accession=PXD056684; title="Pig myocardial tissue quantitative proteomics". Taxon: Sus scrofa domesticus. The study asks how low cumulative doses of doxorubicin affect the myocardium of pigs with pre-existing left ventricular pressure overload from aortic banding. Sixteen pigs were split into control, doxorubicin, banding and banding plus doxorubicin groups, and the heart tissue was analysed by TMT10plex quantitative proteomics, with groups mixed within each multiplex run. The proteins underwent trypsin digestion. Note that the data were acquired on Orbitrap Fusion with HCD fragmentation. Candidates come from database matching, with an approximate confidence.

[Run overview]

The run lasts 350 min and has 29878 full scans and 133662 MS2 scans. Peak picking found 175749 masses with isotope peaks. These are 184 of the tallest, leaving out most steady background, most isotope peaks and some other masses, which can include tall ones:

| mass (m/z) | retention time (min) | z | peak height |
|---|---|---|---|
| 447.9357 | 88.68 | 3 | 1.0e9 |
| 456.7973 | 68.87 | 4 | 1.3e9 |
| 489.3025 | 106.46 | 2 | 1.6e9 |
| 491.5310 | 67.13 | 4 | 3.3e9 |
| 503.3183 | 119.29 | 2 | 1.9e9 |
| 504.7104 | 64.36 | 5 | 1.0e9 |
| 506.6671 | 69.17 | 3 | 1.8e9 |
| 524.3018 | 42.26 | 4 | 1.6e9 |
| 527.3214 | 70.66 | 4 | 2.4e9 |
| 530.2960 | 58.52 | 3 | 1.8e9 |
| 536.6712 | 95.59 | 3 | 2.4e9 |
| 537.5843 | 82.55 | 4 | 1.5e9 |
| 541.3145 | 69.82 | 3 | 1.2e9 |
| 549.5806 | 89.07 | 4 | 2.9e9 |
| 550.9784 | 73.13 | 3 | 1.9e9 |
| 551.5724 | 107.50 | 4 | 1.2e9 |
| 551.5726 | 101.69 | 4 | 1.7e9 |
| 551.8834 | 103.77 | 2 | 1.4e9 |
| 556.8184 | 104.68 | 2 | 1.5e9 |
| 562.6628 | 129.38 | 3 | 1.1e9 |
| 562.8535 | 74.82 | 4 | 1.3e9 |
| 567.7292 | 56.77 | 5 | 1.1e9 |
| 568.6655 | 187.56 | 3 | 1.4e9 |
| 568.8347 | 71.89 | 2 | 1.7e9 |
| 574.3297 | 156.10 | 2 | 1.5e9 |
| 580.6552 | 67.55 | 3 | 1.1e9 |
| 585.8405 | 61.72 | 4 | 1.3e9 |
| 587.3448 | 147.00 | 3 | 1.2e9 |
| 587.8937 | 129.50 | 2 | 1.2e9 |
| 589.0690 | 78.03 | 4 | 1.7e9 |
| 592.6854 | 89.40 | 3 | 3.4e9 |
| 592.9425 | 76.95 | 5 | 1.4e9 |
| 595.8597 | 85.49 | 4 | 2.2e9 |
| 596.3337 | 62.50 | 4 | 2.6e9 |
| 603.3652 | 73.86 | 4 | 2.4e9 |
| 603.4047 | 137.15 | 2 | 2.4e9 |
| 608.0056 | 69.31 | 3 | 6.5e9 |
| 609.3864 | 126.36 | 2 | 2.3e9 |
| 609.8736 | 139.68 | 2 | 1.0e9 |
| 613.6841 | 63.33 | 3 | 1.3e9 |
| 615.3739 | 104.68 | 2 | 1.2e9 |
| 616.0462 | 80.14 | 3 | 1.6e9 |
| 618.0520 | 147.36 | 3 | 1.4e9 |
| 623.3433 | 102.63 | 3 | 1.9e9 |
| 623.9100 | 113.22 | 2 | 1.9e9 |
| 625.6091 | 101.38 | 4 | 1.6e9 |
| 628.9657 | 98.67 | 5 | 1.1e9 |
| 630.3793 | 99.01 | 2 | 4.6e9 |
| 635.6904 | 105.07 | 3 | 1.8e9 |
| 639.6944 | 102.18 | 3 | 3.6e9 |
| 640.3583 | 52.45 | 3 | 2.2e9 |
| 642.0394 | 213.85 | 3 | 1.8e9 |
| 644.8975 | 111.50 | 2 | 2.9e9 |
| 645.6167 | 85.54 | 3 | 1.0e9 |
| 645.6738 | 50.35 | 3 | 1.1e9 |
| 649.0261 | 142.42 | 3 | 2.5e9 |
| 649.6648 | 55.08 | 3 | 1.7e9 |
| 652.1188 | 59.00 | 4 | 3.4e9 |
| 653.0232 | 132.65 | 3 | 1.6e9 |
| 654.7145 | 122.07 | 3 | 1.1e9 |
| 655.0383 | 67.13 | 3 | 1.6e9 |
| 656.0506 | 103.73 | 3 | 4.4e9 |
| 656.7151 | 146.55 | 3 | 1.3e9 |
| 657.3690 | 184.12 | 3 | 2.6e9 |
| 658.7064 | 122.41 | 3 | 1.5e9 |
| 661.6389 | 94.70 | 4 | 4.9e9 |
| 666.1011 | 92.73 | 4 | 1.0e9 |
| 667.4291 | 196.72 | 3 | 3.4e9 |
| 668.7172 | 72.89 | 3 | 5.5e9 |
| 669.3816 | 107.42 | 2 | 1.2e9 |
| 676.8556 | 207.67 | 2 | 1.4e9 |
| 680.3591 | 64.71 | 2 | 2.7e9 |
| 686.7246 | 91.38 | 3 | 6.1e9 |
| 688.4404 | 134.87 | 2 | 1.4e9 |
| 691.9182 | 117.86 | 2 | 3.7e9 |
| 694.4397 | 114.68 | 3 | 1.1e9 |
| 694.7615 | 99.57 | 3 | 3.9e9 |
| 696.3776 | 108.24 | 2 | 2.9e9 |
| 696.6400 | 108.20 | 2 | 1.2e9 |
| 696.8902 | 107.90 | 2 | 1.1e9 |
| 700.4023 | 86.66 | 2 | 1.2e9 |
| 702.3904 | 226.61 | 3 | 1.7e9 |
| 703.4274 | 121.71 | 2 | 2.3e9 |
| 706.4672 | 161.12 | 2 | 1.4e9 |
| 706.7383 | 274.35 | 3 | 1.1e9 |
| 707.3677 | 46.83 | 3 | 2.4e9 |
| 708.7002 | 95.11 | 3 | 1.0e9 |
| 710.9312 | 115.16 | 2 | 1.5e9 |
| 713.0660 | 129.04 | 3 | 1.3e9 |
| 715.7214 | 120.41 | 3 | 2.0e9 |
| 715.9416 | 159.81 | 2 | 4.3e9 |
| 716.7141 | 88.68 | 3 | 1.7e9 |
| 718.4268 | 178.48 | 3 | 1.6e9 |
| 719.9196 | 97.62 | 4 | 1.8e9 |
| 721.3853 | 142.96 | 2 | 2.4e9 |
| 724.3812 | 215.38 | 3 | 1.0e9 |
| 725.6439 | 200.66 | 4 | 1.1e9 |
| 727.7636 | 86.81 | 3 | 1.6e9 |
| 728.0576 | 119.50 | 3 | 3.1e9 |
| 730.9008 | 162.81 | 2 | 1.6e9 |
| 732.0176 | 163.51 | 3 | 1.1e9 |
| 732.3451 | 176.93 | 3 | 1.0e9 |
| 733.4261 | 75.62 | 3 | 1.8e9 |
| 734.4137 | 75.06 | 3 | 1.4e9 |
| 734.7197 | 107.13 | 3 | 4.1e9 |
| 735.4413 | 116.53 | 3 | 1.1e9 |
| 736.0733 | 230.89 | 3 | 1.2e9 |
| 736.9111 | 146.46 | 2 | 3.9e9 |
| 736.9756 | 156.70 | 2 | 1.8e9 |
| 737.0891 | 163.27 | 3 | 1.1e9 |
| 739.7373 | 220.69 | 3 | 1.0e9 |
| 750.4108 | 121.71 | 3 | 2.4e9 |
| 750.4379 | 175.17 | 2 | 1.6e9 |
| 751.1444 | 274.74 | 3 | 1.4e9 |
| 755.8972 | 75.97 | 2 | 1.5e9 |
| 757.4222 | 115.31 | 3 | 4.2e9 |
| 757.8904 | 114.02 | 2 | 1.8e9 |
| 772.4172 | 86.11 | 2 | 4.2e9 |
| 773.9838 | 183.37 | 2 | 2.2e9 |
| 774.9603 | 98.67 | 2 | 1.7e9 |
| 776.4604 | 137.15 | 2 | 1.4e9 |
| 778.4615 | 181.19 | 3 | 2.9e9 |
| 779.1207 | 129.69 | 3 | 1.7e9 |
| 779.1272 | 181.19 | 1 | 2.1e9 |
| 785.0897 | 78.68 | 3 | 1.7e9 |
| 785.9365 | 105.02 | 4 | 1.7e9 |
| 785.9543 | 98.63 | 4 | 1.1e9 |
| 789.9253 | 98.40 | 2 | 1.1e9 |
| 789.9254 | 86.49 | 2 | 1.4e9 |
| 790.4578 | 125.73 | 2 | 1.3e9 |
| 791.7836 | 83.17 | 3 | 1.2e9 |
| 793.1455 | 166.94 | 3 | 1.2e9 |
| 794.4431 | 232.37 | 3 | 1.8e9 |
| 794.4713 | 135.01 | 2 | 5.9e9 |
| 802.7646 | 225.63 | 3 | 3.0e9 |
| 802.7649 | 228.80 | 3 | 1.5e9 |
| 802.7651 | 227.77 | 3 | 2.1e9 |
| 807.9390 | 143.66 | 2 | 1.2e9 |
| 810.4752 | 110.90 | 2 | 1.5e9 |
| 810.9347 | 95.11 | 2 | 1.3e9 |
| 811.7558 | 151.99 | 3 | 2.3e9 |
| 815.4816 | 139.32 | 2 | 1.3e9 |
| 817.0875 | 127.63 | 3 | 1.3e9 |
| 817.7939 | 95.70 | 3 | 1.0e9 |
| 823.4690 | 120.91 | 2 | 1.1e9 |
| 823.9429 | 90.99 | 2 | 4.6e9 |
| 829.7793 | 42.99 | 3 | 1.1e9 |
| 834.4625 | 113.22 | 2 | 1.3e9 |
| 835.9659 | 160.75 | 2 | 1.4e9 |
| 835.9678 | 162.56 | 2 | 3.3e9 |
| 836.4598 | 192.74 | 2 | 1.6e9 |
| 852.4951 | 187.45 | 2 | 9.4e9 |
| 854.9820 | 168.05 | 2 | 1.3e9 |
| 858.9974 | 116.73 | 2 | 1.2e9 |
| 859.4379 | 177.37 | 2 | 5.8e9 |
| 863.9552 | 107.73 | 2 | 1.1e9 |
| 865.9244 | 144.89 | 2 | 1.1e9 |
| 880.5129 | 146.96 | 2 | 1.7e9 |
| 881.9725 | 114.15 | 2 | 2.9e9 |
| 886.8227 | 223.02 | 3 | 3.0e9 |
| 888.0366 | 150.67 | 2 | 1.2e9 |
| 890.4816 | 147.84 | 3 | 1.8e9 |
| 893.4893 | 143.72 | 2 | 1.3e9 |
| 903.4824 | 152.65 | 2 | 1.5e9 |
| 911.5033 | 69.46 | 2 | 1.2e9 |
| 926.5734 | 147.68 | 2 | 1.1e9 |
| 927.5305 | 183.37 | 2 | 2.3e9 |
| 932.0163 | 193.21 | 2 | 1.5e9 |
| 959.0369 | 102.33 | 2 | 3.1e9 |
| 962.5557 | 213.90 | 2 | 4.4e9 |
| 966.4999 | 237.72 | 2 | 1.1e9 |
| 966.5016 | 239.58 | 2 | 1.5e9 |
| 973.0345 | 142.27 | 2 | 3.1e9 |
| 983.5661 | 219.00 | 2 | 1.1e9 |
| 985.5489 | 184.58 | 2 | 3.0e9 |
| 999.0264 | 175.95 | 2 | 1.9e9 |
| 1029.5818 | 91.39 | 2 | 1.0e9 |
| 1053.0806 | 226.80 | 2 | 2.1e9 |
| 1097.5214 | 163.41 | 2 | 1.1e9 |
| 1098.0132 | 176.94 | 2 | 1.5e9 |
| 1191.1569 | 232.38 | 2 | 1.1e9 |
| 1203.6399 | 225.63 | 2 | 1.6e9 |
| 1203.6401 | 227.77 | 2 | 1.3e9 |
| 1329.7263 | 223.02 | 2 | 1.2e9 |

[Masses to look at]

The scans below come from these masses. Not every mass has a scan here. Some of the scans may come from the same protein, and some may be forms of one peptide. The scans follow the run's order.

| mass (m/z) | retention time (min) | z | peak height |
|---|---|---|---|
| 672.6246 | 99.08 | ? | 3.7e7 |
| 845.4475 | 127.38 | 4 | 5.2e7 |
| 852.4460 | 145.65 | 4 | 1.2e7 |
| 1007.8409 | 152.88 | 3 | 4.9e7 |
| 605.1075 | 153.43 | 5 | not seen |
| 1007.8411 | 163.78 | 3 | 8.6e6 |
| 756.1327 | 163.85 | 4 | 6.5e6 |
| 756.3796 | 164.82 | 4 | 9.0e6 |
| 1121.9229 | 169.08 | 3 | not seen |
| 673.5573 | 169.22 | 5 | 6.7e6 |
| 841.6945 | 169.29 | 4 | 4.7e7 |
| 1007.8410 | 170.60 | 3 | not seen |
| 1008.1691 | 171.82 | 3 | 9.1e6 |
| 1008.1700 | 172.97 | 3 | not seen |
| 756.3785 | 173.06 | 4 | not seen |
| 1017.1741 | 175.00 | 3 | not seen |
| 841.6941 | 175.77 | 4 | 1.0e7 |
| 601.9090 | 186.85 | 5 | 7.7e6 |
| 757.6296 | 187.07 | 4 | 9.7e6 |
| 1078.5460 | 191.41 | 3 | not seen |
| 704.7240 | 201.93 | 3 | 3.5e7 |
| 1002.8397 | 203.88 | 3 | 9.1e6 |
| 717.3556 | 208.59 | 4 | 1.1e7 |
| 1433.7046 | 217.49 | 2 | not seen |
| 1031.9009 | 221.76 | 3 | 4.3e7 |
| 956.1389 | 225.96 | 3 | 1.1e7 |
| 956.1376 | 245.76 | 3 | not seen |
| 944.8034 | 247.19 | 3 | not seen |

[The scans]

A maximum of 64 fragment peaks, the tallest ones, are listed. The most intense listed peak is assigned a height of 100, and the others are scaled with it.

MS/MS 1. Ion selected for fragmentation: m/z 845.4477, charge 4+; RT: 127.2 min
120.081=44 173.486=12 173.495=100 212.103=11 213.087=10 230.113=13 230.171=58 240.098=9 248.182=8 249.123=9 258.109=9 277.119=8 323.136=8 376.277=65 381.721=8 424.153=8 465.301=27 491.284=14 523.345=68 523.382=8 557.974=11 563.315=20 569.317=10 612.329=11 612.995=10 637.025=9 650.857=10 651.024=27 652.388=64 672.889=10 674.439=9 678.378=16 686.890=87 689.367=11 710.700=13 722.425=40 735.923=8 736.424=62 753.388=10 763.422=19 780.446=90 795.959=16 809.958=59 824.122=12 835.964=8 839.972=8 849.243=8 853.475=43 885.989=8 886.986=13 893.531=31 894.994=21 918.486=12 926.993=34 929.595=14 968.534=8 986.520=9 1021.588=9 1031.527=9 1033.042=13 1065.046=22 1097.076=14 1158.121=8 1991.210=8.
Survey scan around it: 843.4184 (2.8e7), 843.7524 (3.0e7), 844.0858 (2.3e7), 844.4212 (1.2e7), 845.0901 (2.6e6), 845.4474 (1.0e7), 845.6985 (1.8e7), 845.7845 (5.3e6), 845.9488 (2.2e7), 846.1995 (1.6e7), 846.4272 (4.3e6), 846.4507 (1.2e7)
Peptide call: [TMT6plex]-K[TMT6plex]RADGANSNVFSM[Oxidation]FEQTQIQEFK[TMT6plex]
Match confidence: high
Explained peaks:
y1 376.277
y2 523.345
y3 652.388
y4 780.446
y5 893.531
y6 1021.588
b4 929.595
b4(2+) 465.301
b9(2+) 686.890
b10(2+) 736.424
b10(3+) 491.284
b11(2+) 809.958
b12(2+) 853.475
b12(3+) 569.317
b13(2+) 926.993
b15(2+) 1065.046
y4-17 763.422
y4-18(2+) 381.721
b9-17(2+) 678.378
b13-17(2+) 918.486
QT-18 internal 212.103
QT internal 230.113
EQ-18 internal 240.098
FE-28 internal 249.123
EQ internal 258.109
FE internal 277.119
M[Oxidation]FE internal 424.153
F immonium 120.081
cleaved tag 230.171

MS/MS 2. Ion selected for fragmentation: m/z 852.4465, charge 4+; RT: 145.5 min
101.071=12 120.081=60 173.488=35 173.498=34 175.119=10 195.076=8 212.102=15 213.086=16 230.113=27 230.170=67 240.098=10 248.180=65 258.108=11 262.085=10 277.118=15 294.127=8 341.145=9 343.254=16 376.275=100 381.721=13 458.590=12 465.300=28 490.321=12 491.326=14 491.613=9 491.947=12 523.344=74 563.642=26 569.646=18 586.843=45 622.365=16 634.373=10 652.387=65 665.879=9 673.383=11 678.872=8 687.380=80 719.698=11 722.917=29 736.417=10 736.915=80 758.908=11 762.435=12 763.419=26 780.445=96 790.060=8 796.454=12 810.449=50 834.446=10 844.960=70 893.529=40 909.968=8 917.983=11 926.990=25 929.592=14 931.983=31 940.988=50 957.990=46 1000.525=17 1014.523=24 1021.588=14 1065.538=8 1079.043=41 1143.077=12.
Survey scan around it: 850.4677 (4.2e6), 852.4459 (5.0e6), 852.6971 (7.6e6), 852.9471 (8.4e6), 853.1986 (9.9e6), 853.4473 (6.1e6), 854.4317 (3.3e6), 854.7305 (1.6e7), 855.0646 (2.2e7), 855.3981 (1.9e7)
Relative to scan 1, the neutral mass is about 28.00 Da heavier. Shared peaks include that scan's b4(2+), b10(2+), y1, y2, y3, y4, y5 and y6. Shifted by that mass, divided by the ion's charge: scan 1's b13(2+) to 940.988, b15(2+) to 1079.043.
Peptide call: [TMT6plex]-K[TMT6plex]RADGANSNVFS[Formyl]M[Oxidation]FEQTQIQEFK[TMT6plex]
Match confidence: medium
Close rivals: [TMT6plex]-K[TMT6plex]RADGANS[Formyl]NVFSM[Oxidation]FEQTQIQEFK[TMT6plex] [very low]
Positional isomers that this scan does not fully resolve.
Explained peaks (top candidate):
y1 376.275
y2 523.344
y3 652.387
y4 780.445
y5 893.529
y6 1021.588
b4 929.592
b4(2+) 465.300
b10(2+) 736.417
b13(2+) 940.988
b14(2+) 1014.523
b15(2+) 1079.043
b15(3+) 719.698
b16(2+) 1143.077
y3-18 634.373
y4-18 762.435
y4-17 763.419
y4-18(2+) 381.721
b13-18(2+) 931.983
QT-18 internal 212.102
QT internal 230.113
EQ-18 internal 240.098
EQ internal 258.108
FE internal 277.118
Q immonium 101.071
F immonium 120.081
cleaved tag 230.170

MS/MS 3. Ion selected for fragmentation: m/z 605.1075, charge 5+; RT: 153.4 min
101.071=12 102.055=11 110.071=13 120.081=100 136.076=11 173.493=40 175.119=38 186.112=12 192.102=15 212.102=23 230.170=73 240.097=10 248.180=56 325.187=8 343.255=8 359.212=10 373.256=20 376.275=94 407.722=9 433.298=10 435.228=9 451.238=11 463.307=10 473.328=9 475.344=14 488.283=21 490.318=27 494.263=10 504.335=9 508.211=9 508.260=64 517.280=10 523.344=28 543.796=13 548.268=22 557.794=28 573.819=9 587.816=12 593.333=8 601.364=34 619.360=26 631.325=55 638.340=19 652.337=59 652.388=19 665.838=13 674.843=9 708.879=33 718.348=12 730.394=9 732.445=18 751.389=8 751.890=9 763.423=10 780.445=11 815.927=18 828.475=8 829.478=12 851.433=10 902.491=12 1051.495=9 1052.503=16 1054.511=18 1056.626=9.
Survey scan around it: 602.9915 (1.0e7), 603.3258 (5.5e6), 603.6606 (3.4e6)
Against scan 1, the neutral mass is about 357.26 Da lighter. Shared peaks include that scan's y1, y2, y3 and y4. Shifted by that mass, divided by the ion's charge: scan 1's b9(2+) to 508.260 (b8(2+) here), b10(2+) to 557.794 (b9(2+) here), b11(2+) to 631.325 (b10(2+) here), b12(2+) to 674.843 (b11(2+) here).
Peptide call: [TMT6plex]-RADGANSNVFSM[Oxidation]FEQTQIQEFK[TMT6plex]
Match confidence: fairly high
Explained peaks:
y1 376.275
y2 523.344
y3 652.388
y4 780.445
b6(2+) 407.722
b7(2+) 451.238
b8(2+) 508.260
b9(2+) 557.794
b10(2+) 631.325
b11(2+) 674.843
y4-17 763.423
b11-18(2+) 665.838
Q immonium 101.071
E immonium 102.055
F immonium 120.081
cleaved tag 230.170

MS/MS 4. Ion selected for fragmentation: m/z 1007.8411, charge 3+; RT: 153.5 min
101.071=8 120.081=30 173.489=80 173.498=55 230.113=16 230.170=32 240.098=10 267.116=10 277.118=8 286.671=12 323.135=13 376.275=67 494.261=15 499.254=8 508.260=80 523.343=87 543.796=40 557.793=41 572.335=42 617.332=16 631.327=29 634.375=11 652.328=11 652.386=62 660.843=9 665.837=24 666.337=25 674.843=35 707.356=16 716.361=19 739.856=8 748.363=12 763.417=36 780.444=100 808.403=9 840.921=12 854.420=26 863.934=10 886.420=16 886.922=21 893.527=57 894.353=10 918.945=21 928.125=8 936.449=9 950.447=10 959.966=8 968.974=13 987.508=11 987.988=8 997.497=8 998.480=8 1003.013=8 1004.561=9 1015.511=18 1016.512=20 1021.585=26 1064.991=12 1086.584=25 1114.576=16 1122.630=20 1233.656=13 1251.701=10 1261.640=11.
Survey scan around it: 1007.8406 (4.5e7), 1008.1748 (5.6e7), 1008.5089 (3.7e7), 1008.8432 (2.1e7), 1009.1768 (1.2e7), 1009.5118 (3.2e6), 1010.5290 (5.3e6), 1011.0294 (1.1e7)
The same neutral mass as scan 3, at another charge and at about the same time. Recurring here: scan 3's b8(2+), b9(2+), b10(2+), b11(2+), y1, y2, y3 and y4.
Peptide call: [TMT6plex]-RADGANSNVFSM[Oxidation]FEQTQIQEFK[TMT6plex]
Match confidence: high
Explained peaks:
y1 376.275
y2 523.343
y3 652.386
y4 780.444
y5 893.527
y6 1021.585
y7 1122.630
b3 572.335
b3(2+) 286.671
b8 1015.511
b8(2+) 508.260
b9 1114.576
b9(2+) 557.793
b10 1261.640
b10(2+) 631.327
b11(2+) 674.843
b12(2+) 748.363
b14(2+) 886.420
b15(2+) 950.447
b17(2+) 1064.991
y3-18 634.375
y4-17 763.417
y6-17 1004.561
y8-17 1233.656
y8-17(2+) 617.332
b8-18 997.497
b8-17 998.480
b8-18(2+) 499.254
b11-18(2+) 665.837
a9 1086.584
QT internal 230.113
FE internal 277.118
Q immonium 101.071
F immonium 120.081
cleaved tag 230.170
b11-18(2+)+i 666.337
b14(2+)+i 886.922
b8+i 1016.512

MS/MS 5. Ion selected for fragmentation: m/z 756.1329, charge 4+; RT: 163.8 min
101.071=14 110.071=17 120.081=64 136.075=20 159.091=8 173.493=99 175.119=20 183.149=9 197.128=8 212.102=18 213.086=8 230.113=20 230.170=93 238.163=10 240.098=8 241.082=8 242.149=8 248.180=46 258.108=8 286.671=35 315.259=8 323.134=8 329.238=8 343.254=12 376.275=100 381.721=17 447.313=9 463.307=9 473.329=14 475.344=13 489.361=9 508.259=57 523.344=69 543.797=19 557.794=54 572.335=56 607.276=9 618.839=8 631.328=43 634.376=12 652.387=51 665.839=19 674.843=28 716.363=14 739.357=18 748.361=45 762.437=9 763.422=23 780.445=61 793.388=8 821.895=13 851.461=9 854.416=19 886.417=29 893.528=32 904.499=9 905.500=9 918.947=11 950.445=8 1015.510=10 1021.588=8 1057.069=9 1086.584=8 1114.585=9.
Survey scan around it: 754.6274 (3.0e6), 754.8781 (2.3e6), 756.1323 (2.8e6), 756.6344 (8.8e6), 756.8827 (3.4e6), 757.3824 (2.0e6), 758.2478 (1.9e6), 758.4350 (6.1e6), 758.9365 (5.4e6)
Same neutral mass as scan 4, at another charge, but 10 min later. The peaks in common include that scan's b14(2+), b15(2+), y1, y2, y3, y4, y5 and y6.
Peptide call: [TMT6plex]-RADGANSNVFSM[Oxidation]FEQTQIQEFK[TMT6plex]
Match confidence: high
Explained peaks:
y1 376.275
y2 523.344
y3 652.387
y4 780.445
y5 893.528
y6 1021.588
b3 572.335
b3(2+) 286.671
b8 1015.510
b8(2+) 508.259
b9 1114.585
b9(2+) 557.794
b10(2+) 631.328
b11(2+) 674.843
b12(2+) 748.361
b13(2+) 821.895
b14(2+) 886.417
b15(2+) 950.445
y3-18 634.376
y4-18 762.437
y4-17 763.422
y4-18(2+) 381.721
b11-18(2+) 665.839
b12-18(2+) 739.357
a9 1086.584
QT-18 internal 212.102
QT internal 230.113
EQ-18 internal 240.098
QI internal 242.149
EQ internal 258.108
Q immonium 101.071
F immonium 120.081
cleaved tag 230.170

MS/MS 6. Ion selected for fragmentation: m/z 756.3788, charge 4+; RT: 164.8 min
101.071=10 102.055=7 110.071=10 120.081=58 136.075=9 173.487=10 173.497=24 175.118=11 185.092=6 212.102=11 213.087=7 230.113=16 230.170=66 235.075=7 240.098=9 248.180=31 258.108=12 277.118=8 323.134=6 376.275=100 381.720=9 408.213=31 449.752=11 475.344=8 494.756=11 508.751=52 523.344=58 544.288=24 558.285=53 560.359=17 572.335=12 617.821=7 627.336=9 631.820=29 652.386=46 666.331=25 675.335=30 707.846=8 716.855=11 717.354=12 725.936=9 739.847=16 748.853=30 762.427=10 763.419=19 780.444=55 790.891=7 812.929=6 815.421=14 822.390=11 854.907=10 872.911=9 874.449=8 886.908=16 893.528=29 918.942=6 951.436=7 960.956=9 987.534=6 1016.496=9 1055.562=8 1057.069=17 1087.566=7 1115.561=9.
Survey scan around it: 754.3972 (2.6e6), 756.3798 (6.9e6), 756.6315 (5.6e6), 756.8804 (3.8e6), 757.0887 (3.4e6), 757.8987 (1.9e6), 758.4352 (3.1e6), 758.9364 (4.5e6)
Relative to scan 5, the neutral mass is about 0.98 Da heavier. Recurring here: scan 5's b3, y1, y2, y3, y4 and y5. Shifted by that mass, divided by the ion's charge: that scan's b8 to 1016.496, b8(2+) to 508.751, b9 to 1115.561, b9(2+) to 558.285, b10(2+) to 631.820.
Peptide call: [TMT6plex]-RADGAN[Deamidated]SNVFSM[Oxidation]FEQTQIQEFK[TMT6plex]
Match confidence: fairly high
Explained peaks:
y1 376.275
y2 523.344
y3 652.386
y4 780.444
y5 893.528
b3 572.335
b6 815.421
b6(2+) 408.213
b8 1016.496
b8(2+) 508.751
b9 1115.561
b9(2+) 558.285
b10(2+) 631.820
b11(2+) 675.335
b12(2+) 748.853
b13(2+) 822.390
b14(2+) 886.908
y4-18 762.427
y4-17 763.419
y4-18(2+) 381.720
b11-18(2+) 666.331
b12-18(2+) 739.847
a9 1087.566
QT-18 internal 212.102
QT internal 230.113
SM[Oxidation] internal 235.075
EQ-18 internal 240.098
EQ internal 258.108
FE internal 277.118
Q immonium 101.071
E immonium 102.055
F immonium 120.081
cleaved tag 230.170

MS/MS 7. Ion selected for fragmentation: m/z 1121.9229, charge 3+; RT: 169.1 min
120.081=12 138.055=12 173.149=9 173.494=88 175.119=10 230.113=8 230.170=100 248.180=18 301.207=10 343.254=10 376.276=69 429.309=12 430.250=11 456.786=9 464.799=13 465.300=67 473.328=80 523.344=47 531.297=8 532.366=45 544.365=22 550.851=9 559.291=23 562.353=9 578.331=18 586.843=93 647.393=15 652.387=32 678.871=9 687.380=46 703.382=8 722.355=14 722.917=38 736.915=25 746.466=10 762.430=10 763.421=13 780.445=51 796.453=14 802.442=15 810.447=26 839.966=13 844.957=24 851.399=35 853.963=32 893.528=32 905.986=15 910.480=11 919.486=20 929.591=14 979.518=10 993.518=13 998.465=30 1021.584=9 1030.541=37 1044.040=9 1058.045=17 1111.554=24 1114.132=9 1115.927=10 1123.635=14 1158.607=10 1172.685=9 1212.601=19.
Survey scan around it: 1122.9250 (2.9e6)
Against scan 1, the neutral mass is about 15.01 Da lighter. Shared peaks include that scan's b4, b4(2+), y1, y2, y3, y4, y5 and y6. Moved by the same mass, divided by the ion's charge: scan 1's b13(2+) to 919.486.
Peptide call: [TMT6plex]-K[TMT6plex]RADGAN[Deamidated]SNVFSMFEQTQIQEFK[TMT6plex]
Match confidence: high
Explained peaks:
y1 376.276
y2 523.344
y3 652.387
y4 780.445
y5 893.528
y6 1021.584
b4 929.591
b4(2+) 465.300
b7 1172.685
b7(2+) 586.843
b9(2+) 687.380
b10(2+) 736.915
b11(2+) 810.447
b12(2+) 853.963
b13(2+) 919.486
y4-18 762.430
y4-17 763.421
b4-17(2+) 456.786
b7-17(2+) 578.331
b9-17(2+) 678.871
b12-18(2+) 844.957
b13-18(2+) 910.480
precursor-18(3+) 1115.927
QT internal 230.113
F immonium 120.081
cleaved tag 230.170

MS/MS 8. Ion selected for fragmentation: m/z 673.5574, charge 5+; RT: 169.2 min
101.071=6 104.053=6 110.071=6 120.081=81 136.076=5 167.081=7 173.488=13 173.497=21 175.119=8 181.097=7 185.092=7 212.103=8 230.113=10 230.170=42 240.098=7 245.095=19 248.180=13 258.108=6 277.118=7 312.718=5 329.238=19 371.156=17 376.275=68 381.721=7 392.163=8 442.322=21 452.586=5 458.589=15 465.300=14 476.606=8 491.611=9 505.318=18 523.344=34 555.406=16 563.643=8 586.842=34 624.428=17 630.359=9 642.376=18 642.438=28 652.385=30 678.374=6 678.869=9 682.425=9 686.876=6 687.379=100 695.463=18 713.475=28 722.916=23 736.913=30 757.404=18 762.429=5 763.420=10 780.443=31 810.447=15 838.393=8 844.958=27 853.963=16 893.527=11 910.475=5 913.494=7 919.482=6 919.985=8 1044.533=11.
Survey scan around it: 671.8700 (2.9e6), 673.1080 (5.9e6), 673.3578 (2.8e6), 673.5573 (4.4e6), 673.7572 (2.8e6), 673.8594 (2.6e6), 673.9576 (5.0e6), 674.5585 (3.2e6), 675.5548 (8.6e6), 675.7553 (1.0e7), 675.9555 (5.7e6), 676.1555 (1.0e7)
The same neutral mass as scan 7, at another charge and at about the same time. Shared peaks include scan 7's b11(2+), b12(2+), b13(2+), y1, y2, y3, y4 and y5.
Peptide call: [TMT6plex]-K[TMT6plex]RADGAN[Deamidated]SNVFSMFEQTQIQEFK[TMT6plex]
Match confidence: fairly high
Explained peaks:
y1 376.275
y2 523.344
y3 652.385
y4 780.443
y5 893.527
b4(2+) 465.300
b7(2+) 586.842
b8(2+) 630.359
b9(2+) 687.379
b9(3+) 458.589
b10(2+) 736.913
b10(3+) 491.611
b11(2+) 810.447
b12(2+) 853.963
b13(2+) 919.482
y4-18 762.429
y4-17 763.420
y4-18(2+) 381.721
b9-18(2+) 678.374
b9-17(2+) 678.869
b12-18(2+) 844.958
b13-18(2+) 910.475
QT-18 internal 212.103
QT internal 230.113
EQ-18 internal 240.098
EQ internal 258.108
FE internal 277.118
Q immonium 101.071
M immonium 104.053
F immonium 120.081
cleaved tag 230.170
b13(2+)+i 919.985

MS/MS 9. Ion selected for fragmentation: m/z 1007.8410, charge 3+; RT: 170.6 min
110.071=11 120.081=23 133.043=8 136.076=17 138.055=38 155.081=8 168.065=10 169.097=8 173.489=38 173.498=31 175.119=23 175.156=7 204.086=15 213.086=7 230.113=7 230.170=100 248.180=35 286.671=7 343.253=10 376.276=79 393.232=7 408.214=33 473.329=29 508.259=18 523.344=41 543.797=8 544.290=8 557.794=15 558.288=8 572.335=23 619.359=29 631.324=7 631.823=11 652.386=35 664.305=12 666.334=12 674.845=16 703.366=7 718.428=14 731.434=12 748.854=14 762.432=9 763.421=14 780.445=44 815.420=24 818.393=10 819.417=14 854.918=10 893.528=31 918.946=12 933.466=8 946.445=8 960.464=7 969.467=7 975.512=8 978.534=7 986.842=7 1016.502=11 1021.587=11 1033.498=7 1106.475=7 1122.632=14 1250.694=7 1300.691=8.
Same neutral mass as scan 3, at another charge, but 17 min later. Recurring here: scan 3's b8(2+), b9(2+), b10(2+), b11(2+), y1, y2, y3 and y4.
Peptide call: [TMT6plex]-RADGANSNVFSM[Oxidation]FEQTQIQEFK[TMT6plex]
Match confidence: high
Explained peaks:
y1 376.276
y2 523.344
y3 652.386
y4 780.445
y5 893.528
y6 1021.587
y7 1122.632
y8 1250.694
b3 572.335
b3(2+) 286.671
b8(2+) 508.259
b9(2+) 557.794
b10(2+) 631.324
b11(2+) 674.845
y4-18 762.432
y4-17 763.421
b11-17(2+) 666.334
F immonium 120.081
cleaved tag 230.170

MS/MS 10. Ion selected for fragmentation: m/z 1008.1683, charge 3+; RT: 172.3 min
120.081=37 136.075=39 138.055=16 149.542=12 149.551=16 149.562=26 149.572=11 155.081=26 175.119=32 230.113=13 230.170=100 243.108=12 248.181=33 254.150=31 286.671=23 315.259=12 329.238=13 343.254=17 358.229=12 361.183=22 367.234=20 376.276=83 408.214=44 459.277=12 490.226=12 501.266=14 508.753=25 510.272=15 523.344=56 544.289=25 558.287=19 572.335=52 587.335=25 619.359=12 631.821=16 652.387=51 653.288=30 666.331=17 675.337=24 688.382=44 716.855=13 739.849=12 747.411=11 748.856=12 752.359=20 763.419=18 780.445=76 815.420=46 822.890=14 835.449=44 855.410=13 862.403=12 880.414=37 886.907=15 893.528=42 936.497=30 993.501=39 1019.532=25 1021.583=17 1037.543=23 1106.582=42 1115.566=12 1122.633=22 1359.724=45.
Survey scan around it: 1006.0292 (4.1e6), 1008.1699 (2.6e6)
Same neutral mass as scan 6, at another charge, but 7 min later. Recurring here: scan 6's b11(2+), b12(2+), b14(2+), y1, y2, y3, y4 and y5.
Peptide call: [TMT6plex]-RADGAN[Deamidated]SNVFSM[Oxidation]FEQTQIQEFK[TMT6plex]
Match confidence: high
Explained peaks:
y1 376.276
y2 523.344
y3 652.387
y4 780.445
y5 893.528
y6 1021.583
y7 1122.633
b3 572.335
b3(2+) 286.671
b6 815.420
b6(2+) 408.214
b8(2+) 508.753
b9 1115.566
b9(2+) 558.287
b10(2+) 631.821
b11(2+) 675.337
b12(2+) 748.856
b14(2+) 886.907
y4-17 763.419
b11-18(2+) 666.331
b12-18(2+) 739.849
QT internal 230.113
F immonium 120.081
cleaved tag 230.170

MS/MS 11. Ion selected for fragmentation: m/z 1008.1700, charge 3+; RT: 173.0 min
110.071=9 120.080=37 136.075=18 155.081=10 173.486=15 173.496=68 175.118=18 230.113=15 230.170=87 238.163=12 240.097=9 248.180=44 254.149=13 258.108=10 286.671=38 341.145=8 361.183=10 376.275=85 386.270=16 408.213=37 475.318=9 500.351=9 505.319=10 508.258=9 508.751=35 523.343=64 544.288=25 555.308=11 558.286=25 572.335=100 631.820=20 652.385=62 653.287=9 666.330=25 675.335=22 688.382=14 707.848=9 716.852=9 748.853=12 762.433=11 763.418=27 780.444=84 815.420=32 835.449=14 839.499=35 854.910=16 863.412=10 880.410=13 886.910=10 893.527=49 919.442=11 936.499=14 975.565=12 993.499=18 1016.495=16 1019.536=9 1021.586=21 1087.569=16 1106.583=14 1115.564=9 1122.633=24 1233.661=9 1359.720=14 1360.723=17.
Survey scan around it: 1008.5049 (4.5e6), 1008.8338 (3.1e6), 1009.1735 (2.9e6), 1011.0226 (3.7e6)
Same neutral mass as scan 6, in a different charge state, but 8 min later. Shared peaks include scan 6's b11(2+), b12(2+), b14(2+), y1, y2, y3, y4 and y5.
Peptide call: [TMT6plex]-RADGAN[Deamidated]SNVFSM[Oxidation]FEQTQIQEFK[TMT6plex]
Match confidence: high
Explained peaks:
y1 376.275
y2 523.343
y3 652.385
y4 780.444
y5 893.527
y6 1021.586
y7 1122.633
b1 386.270
b3 572.335
b3(2+) 286.671
b6 815.420
b6(2+) 408.213
b8 1016.495
b8(2+) 508.751
b9 1115.564
b9(2+) 558.286
b10(2+) 631.820
b11(2+) 675.335
b12(2+) 748.853
b14(2+) 886.910
y4-18 762.433
y4-17 763.418
y8-17 1233.661
b3-17 555.308
b11-18(2+) 666.330
a9 1087.569
QT internal 230.113
EQ-18 internal 240.097
EQ internal 258.108
NVF internal 361.183
F immonium 120.080
cleaved tag 230.170

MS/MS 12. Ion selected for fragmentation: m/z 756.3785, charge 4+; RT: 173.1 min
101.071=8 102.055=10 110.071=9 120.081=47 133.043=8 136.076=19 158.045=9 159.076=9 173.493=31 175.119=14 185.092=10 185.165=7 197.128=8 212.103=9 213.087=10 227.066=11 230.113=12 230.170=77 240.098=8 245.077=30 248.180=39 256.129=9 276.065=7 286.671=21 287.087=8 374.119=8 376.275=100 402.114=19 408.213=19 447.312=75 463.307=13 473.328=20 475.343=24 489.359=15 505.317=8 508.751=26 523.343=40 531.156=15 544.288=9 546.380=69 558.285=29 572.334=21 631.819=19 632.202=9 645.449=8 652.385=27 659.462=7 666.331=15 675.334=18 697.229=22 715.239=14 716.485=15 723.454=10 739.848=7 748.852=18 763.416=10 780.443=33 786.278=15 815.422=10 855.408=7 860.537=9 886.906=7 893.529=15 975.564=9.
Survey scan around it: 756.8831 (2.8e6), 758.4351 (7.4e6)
The same precursor as scan 6, but 8 min later. The peaks in common include scan 6's b11(2+), b12(2+), b14(2+), y1, y2, y3, y4 and y5.
Peptide call: [TMT6plex]-RADGAN[Deamidated]SNVFSM[Oxidation]FEQTQIQEFK[TMT6plex]
Match confidence: fairly high
Explained peaks:
y1 376.275
y2 523.343
y3 652.385
y4 780.443
y5 893.529
b3 572.334
b3(2+) 286.671
b6 815.422
b6(2+) 408.213
b8(2+) 508.751
b9(2+) 558.285
b10(2+) 631.819
b11(2+) 675.334
b12(2+) 748.852
b14(2+) 886.906
y4-17 763.416
b11-18(2+) 666.331
b12-18(2+) 739.848
Q immonium 101.071
E immonium 102.055
F immonium 120.081
cleaved tag 230.170

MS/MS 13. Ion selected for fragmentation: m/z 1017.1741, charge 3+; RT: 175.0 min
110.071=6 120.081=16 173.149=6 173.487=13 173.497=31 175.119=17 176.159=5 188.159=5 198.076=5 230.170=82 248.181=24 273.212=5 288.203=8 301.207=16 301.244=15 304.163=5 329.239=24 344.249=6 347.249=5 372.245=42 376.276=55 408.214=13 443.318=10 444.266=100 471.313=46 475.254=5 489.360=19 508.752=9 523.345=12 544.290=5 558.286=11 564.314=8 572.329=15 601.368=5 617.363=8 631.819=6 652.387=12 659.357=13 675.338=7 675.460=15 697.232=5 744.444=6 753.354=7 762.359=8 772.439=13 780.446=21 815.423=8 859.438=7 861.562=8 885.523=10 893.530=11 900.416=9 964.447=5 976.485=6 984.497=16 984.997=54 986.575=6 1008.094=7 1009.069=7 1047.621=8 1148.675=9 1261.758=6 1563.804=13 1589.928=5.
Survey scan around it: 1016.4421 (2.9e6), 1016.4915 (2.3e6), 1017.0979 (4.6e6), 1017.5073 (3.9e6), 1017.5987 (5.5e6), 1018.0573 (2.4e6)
Peptide call: [TMT6plex]-RADGANS[Formyl]NVFSM[Oxidation]FEQTQIQEFK[TMT6plex]
Match confidence: very low
Close rivals: [TMT6plex]-RADGANSNVFS[Formyl]M[Oxidation]FEQTQIQEFK[TMT6plex] [very low]
Positional isomers that this scan does not fully resolve.
Explained peaks (top candidate):
y1 376.276
y2 523.345
y3 652.387
y4 780.446
y5 893.530
b12(2+) 762.359
b14(2+) 900.416
b15(2+) 964.447
b12-18(2+) 753.354
F immonium 120.081
cleaved tag 230.170

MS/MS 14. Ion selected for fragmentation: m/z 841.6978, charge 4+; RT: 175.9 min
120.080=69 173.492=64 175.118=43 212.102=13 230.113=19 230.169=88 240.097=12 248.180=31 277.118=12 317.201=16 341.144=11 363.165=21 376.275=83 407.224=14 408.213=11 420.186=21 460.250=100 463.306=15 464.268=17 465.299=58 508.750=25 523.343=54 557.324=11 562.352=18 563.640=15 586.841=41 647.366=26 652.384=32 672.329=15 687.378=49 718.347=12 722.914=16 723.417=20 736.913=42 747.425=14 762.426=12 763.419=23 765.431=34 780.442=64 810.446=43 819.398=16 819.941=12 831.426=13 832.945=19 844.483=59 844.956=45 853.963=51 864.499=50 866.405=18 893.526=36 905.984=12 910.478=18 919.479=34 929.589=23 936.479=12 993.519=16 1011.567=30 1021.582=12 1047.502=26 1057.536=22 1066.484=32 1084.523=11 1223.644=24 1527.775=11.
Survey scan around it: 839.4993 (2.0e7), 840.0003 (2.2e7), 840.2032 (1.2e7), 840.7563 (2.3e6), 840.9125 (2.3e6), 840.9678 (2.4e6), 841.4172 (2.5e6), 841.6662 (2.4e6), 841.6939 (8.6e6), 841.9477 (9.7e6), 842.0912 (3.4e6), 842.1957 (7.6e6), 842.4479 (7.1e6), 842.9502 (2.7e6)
Same neutral mass as scan 8, at another charge, but 7 min later. The peaks in common include scan 8's b11(2+), b12(2+), b13(2+), y1, y2, y3, y4 and y5.
Peptide call: [TMT6plex]-K[TMT6plex]RADGAN[Deamidated]SNVFSMFEQTQIQEFK[TMT6plex]
Match confidence: fairly high
Explained peaks:
y1 376.275
y2 523.343
y3 652.384
y4 780.442
y5 893.526
y6 1021.582
b4 929.589
b4(2+) 465.299
b7(2+) 586.841
b9(2+) 687.378
b10(2+) 736.913
b11(2+) 810.446
b12(2+) 853.963
b13(2+) 919.479
b15(2+) 1057.536
y4-18 762.426
y4-17 763.419
b12-18(2+) 844.956
b13-18(2+) 910.478
QT-18 internal 212.102
QT internal 230.113
FE internal 277.118
F immonium 120.080
cleaved tag 230.169

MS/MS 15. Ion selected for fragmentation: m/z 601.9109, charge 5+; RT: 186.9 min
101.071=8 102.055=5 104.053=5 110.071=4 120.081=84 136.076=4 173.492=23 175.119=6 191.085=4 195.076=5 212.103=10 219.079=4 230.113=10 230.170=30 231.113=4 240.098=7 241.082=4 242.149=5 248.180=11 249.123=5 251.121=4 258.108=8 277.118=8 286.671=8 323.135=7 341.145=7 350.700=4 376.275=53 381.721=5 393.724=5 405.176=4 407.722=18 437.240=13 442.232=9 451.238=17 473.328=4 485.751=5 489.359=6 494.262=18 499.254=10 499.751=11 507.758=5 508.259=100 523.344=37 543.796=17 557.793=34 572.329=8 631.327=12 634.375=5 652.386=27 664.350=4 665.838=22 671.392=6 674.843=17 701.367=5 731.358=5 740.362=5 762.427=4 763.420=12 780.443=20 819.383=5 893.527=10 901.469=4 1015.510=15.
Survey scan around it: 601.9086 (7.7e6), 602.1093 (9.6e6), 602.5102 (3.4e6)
Against scan 3, the neutral mass is about 15.98 Da lighter. The peaks in common include scan 3's b8(2+), b9(2+), b10(2+), b11(2+), y1, y2, y3 and y4.
Peptide call: [TMT6plex]-RADGANSNVFSMFEQTQIQEFK[TMT6plex]
Match confidence: high
Explained peaks:
y1 376.275
y2 523.344
y3 652.386
y4 780.443
y5 893.527
b3 572.329
b3(2+) 286.671
b5(2+) 350.700
b6(2+) 407.722
b7 901.469
b7(2+) 451.238
b8 1015.510
b8(2+) 508.259
b9(2+) 557.793
b10(2+) 631.327
b11(2+) 674.843
b12(2+) 740.362
y3-18 634.375
y4-18 762.427
y4-17 763.420
y4-18(2+) 381.721
b7-18(2+) 442.232
b8-18(2+) 499.254
b8-17(2+) 499.751
b11-18(2+) 665.838
b12-18(2+) 731.358
SM-28 internal 191.085
QT-18 internal 212.103
SM internal 219.079
QT internal 230.113
EQ-18 internal 240.098
QI internal 242.149
FE-28 internal 249.123
EQ internal 258.108
FE internal 277.118
FEQ internal 405.176
Q immonium 101.071
E immonium 102.055
M immonium 104.053
F immonium 120.081
cleaved tag 230.170

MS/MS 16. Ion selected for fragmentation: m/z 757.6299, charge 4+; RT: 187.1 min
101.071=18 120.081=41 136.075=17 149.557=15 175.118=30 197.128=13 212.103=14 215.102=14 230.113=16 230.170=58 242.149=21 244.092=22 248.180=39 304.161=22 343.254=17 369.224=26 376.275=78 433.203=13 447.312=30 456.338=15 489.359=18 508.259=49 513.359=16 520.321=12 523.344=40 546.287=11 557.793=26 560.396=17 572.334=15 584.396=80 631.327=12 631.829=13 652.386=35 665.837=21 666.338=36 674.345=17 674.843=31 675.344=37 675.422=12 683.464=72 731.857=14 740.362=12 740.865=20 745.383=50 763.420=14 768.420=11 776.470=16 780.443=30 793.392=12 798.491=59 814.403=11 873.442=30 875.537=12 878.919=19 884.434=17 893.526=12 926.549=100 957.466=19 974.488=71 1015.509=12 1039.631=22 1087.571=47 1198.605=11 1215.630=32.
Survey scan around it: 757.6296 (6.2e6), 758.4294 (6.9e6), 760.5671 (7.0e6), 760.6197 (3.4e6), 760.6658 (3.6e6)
Relative to scan 15, this peptide measures about 21.97 Da heavier. Recurring here: scan 15's b10(2+), b11(2+), b12(2+), y1, y2, y3, y4 and y5.
Peptide call: [TMT6plex]-RADGANSNVFSMFEQTQIQEFK[TMT6plex] with a sodium ion in place of a proton (+21.982 Da) (unlocalised)
Match confidence: fairly high
Explained peaks:
y1 376.275
y2 523.344
y3 652.386
y4 780.443
y5 893.526
y13(2+) 957.466
b3 572.334
b8 1015.509
b8(2+) 508.259
b9(2+) 557.793
b10(2+) 631.327
b11(2+) 674.843
b12(2+) 740.362
y4-17 763.420
b7-17 884.434
b11-18(2+) 665.837
ADG internal 244.092
Q immonium 101.071
F immonium 120.081
cleaved tag 230.170
b10(2+)+i 631.829
b11(2+)+i 675.344
b12(2+)+i 740.865

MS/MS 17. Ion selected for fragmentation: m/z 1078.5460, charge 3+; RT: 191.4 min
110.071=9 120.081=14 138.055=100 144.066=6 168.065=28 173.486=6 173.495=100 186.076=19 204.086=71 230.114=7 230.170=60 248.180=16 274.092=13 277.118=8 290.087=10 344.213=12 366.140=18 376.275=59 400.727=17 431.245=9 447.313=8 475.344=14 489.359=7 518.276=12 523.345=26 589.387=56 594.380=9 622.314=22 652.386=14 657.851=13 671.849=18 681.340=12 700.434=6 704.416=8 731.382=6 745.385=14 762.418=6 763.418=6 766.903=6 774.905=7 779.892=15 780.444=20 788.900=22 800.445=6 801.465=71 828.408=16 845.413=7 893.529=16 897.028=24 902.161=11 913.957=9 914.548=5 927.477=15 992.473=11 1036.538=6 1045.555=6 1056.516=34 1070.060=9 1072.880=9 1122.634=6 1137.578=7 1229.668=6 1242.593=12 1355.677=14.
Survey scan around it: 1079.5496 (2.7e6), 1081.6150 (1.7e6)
Against scan 7, the neutral mass is about 130.13 Da lighter. Recurring here: that scan's y1, y2, y3, y4 and y5. Moved by the same mass, divided by the ion's charge: scan 7's b9(2+) to 622.314, b10(2+) to 671.849, b11(2+) to 745.385, b12(2+) to 788.900.
Peptide call: [TMT6plex]-K[Succinyl]RADGANSNVFSMFEQTQIQEFK[TMT6plex]
Match confidence: fairly high
Explained peaks:
y1 376.275
y2 523.345
y3 652.386
y4 780.444
y5 893.529
y7 1122.634
b4 800.445
b4(2+) 400.727
b9(2+) 622.314
b10(2+) 671.849
b11(2+) 745.385
b12(2+) 788.900
b15(2+) 992.473
y4-17 763.418
b12-18(2+) 779.892
b13-18(2+) 845.413
precursor-17(3+) 1072.880
F immonium 120.081
cleaved tag 230.170

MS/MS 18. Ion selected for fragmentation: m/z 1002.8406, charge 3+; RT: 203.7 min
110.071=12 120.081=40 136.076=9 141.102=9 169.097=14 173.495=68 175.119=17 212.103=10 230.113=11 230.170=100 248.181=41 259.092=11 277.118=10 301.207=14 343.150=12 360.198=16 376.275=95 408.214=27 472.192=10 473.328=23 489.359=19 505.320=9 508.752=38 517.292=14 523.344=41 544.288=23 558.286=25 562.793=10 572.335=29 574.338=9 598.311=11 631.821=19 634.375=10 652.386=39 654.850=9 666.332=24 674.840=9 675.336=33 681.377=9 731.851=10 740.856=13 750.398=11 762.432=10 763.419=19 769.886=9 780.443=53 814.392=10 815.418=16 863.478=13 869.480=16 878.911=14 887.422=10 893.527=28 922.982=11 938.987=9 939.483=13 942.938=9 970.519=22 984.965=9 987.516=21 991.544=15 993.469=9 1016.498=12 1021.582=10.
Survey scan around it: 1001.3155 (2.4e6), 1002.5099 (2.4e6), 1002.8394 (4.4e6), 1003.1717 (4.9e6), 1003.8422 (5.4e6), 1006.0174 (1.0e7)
Against scan 15, this peptide measures about 0.98 Da heavier. Shared peaks include scan 15's b3, y1, y2, y3, y4 and y5. Moved by the same mass, divided by the ion's charge: that scan's b6(2+) to 408.214, b8 to 1016.498, b8(2+) to 508.752, b9(2+) to 558.286, b10(2+) to 631.821.
Peptide call: [TMT6plex]-RADGAN[Deamidated]SNVFSMFEQTQIQEFK[TMT6plex]
Match confidence: fairly high
Explained peaks:
y1 376.275
y2 523.344
y3 652.386
y4 780.443
y5 893.527
y6 1021.582
b3 572.335
b6 815.418
b6(2+) 408.214
b8 1016.498
b8(2+) 508.752
b9(2+) 558.286
b10(2+) 631.821
b11(2+) 675.336
b12(2+) 740.856
b13(2+) 814.392
b14(2+) 878.911
b15(2+) 942.938
b16(2+) 993.469
y3-18 634.375
y4-18 762.432
y4-17 763.419
b11-18(2+) 666.332
b12-18(2+) 731.851
QT-18 internal 212.103
QT internal 230.113
FE internal 277.118
F immonium 120.081
cleaved tag 230.170

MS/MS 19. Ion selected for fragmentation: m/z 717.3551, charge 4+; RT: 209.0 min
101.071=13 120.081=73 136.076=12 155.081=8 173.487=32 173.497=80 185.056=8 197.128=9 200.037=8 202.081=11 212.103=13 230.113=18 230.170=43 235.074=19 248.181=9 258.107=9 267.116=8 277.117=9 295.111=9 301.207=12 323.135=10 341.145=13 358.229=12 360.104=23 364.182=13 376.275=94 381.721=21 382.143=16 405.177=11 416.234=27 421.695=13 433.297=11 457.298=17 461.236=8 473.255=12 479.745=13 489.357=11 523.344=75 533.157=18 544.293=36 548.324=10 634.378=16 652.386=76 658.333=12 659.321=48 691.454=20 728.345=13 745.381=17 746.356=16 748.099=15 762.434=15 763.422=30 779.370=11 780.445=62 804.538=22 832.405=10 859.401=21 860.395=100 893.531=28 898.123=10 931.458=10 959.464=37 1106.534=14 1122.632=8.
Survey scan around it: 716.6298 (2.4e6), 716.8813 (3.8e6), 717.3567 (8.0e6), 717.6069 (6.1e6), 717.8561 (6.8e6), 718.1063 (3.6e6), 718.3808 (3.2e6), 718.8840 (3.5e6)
Compared with scan 10, this peptide measures about 156.09 Da lighter. Shared peaks include that scan's y1, y2, y3, y4, y5 and y7. Moved by the same mass: scan 10's b3 to 416.234 (b2 here), b6 to 659.321 (b5 here), b9 to 959.464 (b8 here).
Peptide call: [TMT6plex]-ADGAN[Deamidated]SNVFSM[Oxidation]FEQTQIQEFK[TMT6plex]
Match confidence: fairly high
Explained peaks:
y1 376.275
y2 523.344
y3 652.386
y4 780.445
y5 893.531
y7 1122.632
b1 301.207
b2 416.234
b3 473.255
b4 544.293
b5 659.321
b6 746.356
b7 860.395
b8 959.464
b9 1106.534
y3-18 634.378
y4-18 762.434
y4-17 763.422
y4-18(2+) 381.721
b6-18 728.345
a7 832.405
SN internal 202.081
QT-18 internal 212.103
QT internal 230.113
SM[Oxidation] internal 235.074
EQ internal 258.107
M[Oxidation]F-28 internal 267.116
FE internal 277.117
M[Oxidation]F internal 295.111
FSM[Oxidation] internal 382.143
FEQ internal 405.177
Q immonium 101.071
F immonium 120.081
cleaved tag 230.170

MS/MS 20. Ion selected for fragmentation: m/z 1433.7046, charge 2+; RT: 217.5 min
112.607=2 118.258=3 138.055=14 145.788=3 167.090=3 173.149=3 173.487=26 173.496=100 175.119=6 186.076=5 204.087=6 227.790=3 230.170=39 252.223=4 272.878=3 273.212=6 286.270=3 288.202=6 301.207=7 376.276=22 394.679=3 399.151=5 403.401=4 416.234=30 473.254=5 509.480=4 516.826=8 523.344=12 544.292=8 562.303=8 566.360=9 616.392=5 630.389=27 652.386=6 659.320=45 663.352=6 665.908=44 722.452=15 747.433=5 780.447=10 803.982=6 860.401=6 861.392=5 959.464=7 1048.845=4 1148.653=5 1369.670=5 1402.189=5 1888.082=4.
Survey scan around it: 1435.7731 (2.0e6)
Same neutral mass as scan 19, at another charge, but 8 min later. Recurring here: scan 19's b4, b5, b7, b8, y1, y2, y3 and y4.
Peptide call: [TMT6plex]-ADGAN[Deamidated]SNVFSM[Oxidation]FEQTQIQEFK[TMT6plex]
Match confidence: high
Explained peaks:
y1 376.276
y2 523.344
y3 652.386
y4 780.447
b1 301.207
b2 416.234
b3 473.254
b4 544.292
b5 659.320
b7 860.401
b8 959.464
a1 273.212
cleaved tag 230.170

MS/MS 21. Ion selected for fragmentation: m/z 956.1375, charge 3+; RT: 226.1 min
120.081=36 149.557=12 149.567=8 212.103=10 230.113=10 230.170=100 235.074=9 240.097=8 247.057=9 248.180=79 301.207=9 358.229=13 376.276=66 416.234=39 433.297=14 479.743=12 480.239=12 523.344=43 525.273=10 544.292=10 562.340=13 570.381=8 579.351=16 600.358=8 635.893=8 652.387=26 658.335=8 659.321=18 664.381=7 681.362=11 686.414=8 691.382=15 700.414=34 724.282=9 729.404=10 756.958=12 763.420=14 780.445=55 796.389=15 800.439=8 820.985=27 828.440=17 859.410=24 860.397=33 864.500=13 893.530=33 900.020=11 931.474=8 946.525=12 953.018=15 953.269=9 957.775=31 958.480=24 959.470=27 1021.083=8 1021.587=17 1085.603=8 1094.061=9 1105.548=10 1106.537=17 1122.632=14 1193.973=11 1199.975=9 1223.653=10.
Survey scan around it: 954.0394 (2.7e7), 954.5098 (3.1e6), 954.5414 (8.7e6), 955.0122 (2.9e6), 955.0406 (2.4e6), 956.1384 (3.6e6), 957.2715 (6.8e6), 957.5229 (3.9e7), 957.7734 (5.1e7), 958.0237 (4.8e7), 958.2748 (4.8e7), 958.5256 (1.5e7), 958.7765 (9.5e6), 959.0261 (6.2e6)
Peptide call: [TMT6plex]-ADGAN[Deamidated]SNVFSM[Oxidation]FEQTQIQEFK[TMT6plex]
Match confidence: very low
Close rivals: [TMT6plex]-ADGANSNVFSM[Oxidation]FEQTQIQEFK[TMT6plex] with an M+1 precursor [very low]; [TMT6plex]-ADGANSN[Deamidated]VFSM[Oxidation]FEQTQIQEFK[TMT6plex] [very low]; [TMT6plex]-ADGANSNVFSM[Oxidation]FEQ[Deamidated]TQIQEFK[TMT6plex] [very low]
Explained peaks (top candidate):
y1 376.276
y2 523.344
y3 652.387
y4 780.445
y5 893.530
y6 1021.587
y7 1122.632
b1 301.207
b2 416.234
b4 544.292
b5 659.321
b7 860.397
b8 959.470
b9 1106.537
y4-17 763.420
y9-18(2+) 681.362
a8 931.474
F immonium 120.081
cleaved tag 230.170

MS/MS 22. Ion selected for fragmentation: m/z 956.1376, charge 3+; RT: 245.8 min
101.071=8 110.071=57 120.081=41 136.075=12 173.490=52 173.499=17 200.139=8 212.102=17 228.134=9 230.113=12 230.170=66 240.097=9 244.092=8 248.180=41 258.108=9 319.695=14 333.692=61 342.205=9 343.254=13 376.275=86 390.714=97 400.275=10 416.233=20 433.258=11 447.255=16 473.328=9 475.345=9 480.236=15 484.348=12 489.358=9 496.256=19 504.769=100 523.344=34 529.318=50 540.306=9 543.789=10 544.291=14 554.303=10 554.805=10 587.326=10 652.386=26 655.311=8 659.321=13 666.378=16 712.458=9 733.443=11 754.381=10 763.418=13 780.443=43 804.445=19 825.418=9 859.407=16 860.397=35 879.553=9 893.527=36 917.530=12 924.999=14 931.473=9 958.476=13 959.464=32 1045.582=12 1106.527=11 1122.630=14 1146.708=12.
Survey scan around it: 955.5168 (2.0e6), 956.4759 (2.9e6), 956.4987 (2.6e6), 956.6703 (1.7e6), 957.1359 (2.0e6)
The same neutral mass as scan 19, at another charge, but 37 min later. Shared peaks include that scan's b8, b9, y1, y2, y3, y4, y5 and y7.
Peptide call: [TMT6plex]-ADGAN[Deamidated]SNVFSM[Oxidation]FEQTQIQEFK[TMT6plex]
Match confidence: fairly high
Explained peaks:
y1 376.275
y2 523.344
y3 652.386
y4 780.443
y5 893.527
y7 1122.630
b2 416.233
b4 544.291
b5 659.321
b7 860.397
b8 959.464
b9 1106.527
y4-17 763.418
a8 931.473
DGA internal 244.092
Q immonium 101.071
F immonium 120.081
cleaved tag 230.170

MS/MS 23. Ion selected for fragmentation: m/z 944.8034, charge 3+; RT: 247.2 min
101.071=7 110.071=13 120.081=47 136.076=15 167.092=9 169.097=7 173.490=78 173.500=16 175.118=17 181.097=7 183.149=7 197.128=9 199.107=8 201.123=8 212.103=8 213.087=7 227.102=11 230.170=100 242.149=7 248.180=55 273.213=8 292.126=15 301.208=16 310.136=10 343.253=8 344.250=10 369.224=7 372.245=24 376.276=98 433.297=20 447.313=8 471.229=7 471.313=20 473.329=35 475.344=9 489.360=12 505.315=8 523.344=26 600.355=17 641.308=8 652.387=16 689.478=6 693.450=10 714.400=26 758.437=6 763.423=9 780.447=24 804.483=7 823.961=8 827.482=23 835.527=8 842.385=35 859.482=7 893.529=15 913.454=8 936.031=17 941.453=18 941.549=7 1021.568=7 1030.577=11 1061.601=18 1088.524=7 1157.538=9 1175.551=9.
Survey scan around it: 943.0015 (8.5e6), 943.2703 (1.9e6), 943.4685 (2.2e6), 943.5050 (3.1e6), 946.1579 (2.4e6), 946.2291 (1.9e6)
Compared with scan 15, this peptide measures about 173.13 Da lighter. Shared peaks include that scan's y1, y2, y3, y4 and y5. Shifted by that mass: scan 15's b8 to 842.385 (b7 here).
Peptide call: [TMT6plex]-ADGAN[Ammonia-loss]SNVFSMFEQTQIQEFK[TMT6plex]
Match confidence: medium
Close rivals: [TMT6plex]-ADGANSN[Ammonia-loss]VFSMFEQTQIQEFK[TMT6plex] [very low]
Positional isomers that this scan does not fully resolve.
Explained peaks (top candidate):
y1 376.276
y2 523.344
y3 652.387
y4 780.447
y5 893.529
b1 301.208
b5 641.308
b7 842.385
b8 941.453
b9 1088.524
b10 1175.551
y4-17 763.423
b10-18 1157.538
a1 273.213
a8 913.454
Q immonium 101.071
F immonium 120.081
cleaved tag 230.170

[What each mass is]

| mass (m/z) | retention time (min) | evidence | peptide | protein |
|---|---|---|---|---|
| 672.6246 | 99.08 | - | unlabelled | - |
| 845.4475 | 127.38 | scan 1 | [TMT6plex]-K[TMT6plex]RADGANSNVFSM[Oxidation]FEQTQIQEFK[TMT6plex] | MYL2 |
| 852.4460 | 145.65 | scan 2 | [TMT6plex]-K[TMT6plex]RADGANSNVFS[Formyl]M[Oxidation]FEQTQIQEFK[TMT6plex] (site uncertain) | MYL2 |
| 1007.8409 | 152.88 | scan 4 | [TMT6plex]-RADGANSNVFSM[Oxidation]FEQTQIQEFK[TMT6plex] | MYL2 |
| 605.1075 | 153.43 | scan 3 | [TMT6plex]-RADGANSNVFSM[Oxidation]FEQTQIQEFK[TMT6plex] | MYL2 |
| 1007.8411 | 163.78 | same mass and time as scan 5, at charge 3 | [TMT6plex]-RADGANSNVFSM[Oxidation]FEQTQIQEFK[TMT6plex] | MYL2 |
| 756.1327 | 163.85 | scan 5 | [TMT6plex]-RADGANSNVFSM[Oxidation]FEQTQIQEFK[TMT6plex] | MYL2 |
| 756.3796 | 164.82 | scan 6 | [TMT6plex]-RADGAN[Deamidated]SNVFSM[Oxidation]FEQTQIQEFK[TMT6plex] | MYL2 |
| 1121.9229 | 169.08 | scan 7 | [TMT6plex]-K[TMT6plex]RADGAN[Deamidated]SNVFSMFEQTQIQEFK[TMT6plex] | MYL2 |
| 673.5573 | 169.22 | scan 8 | [TMT6plex]-K[TMT6plex]RADGAN[Deamidated]SNVFSMFEQTQIQEFK[TMT6plex] | MYL2 |
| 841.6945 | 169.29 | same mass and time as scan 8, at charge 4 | [TMT6plex]-K[TMT6plex]RADGAN[Deamidated]SNVFSMFEQTQIQEFK[TMT6plex] | MYL2 |
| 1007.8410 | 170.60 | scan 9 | [TMT6plex]-RADGANSNVFSM[Oxidation]FEQTQIQEFK[TMT6plex] | MYL2 |
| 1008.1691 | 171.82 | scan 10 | [TMT6plex]-RADGAN[Deamidated]SNVFSM[Oxidation]FEQTQIQEFK[TMT6plex] | MYL2 |
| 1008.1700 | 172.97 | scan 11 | [TMT6plex]-RADGAN[Deamidated]SNVFSM[Oxidation]FEQTQIQEFK[TMT6plex] | MYL2 |
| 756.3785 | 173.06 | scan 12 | [TMT6plex]-RADGAN[Deamidated]SNVFSM[Oxidation]FEQTQIQEFK[TMT6plex] | MYL2 |
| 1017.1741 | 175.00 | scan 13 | [TMT6plex]-RADGANS[Formyl]NVFSM[Oxidation]FEQTQIQEFK[TMT6plex] (only a guess) | MYL2, if the peptide is right |
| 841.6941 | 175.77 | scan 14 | [TMT6plex]-K[TMT6plex]RADGAN[Deamidated]SNVFSMFEQTQIQEFK[TMT6plex] | MYL2 |
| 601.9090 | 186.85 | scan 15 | [TMT6plex]-RADGANSNVFSMFEQTQIQEFK[TMT6plex] | MYL2 |
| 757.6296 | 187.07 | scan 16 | [TMT6plex]-RADGANSNVFSMFEQTQIQEFK[TMT6plex] with a sodium ion in place of a proton (+21.982 Da); the site is not settled | MYL2 |
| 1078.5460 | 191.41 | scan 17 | [TMT6plex]-K[Succinyl]RADGANSNVFSMFEQTQIQEFK[TMT6plex] | MYL2 |
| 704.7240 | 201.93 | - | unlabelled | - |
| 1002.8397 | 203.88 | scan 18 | [TMT6plex]-RADGAN[Deamidated]SNVFSMFEQTQIQEFK[TMT6plex] | MYL2 |
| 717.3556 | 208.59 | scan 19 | [TMT6plex]-ADGAN[Deamidated]SNVFSM[Oxidation]FEQTQIQEFK[TMT6plex] | MYL2 |
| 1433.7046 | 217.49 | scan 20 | [TMT6plex]-ADGAN[Deamidated]SNVFSM[Oxidation]FEQTQIQEFK[TMT6plex] | MYL2 |
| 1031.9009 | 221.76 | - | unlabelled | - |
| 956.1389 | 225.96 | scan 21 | [TMT6plex]-ADGAN[Deamidated]SNVFSM[Oxidation]FEQTQIQEFK[TMT6plex] (modification uncertain) | MYL2 |
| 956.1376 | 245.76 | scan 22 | [TMT6plex]-ADGAN[Deamidated]SNVFSM[Oxidation]FEQTQIQEFK[TMT6plex] | MYL2 |
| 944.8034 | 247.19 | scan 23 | [TMT6plex]-ADGAN[Ammonia-loss]SNVFSMFEQTQIQEFK[TMT6plex] (uncertain) | MYL2, if the peptide is right |

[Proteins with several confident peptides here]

- Scans 1, 2, 3, 4, 5, 6, 7, 8, 9, 10, 11, 12, 14, 15, 16, 17, 18, 19, 20, 21 and 22: 3 peptides of MYL2 (MYL2, Q8MHY0). These scans cover residues 8-30 of its 166 residues. Scans 13 and 23 may belong here too.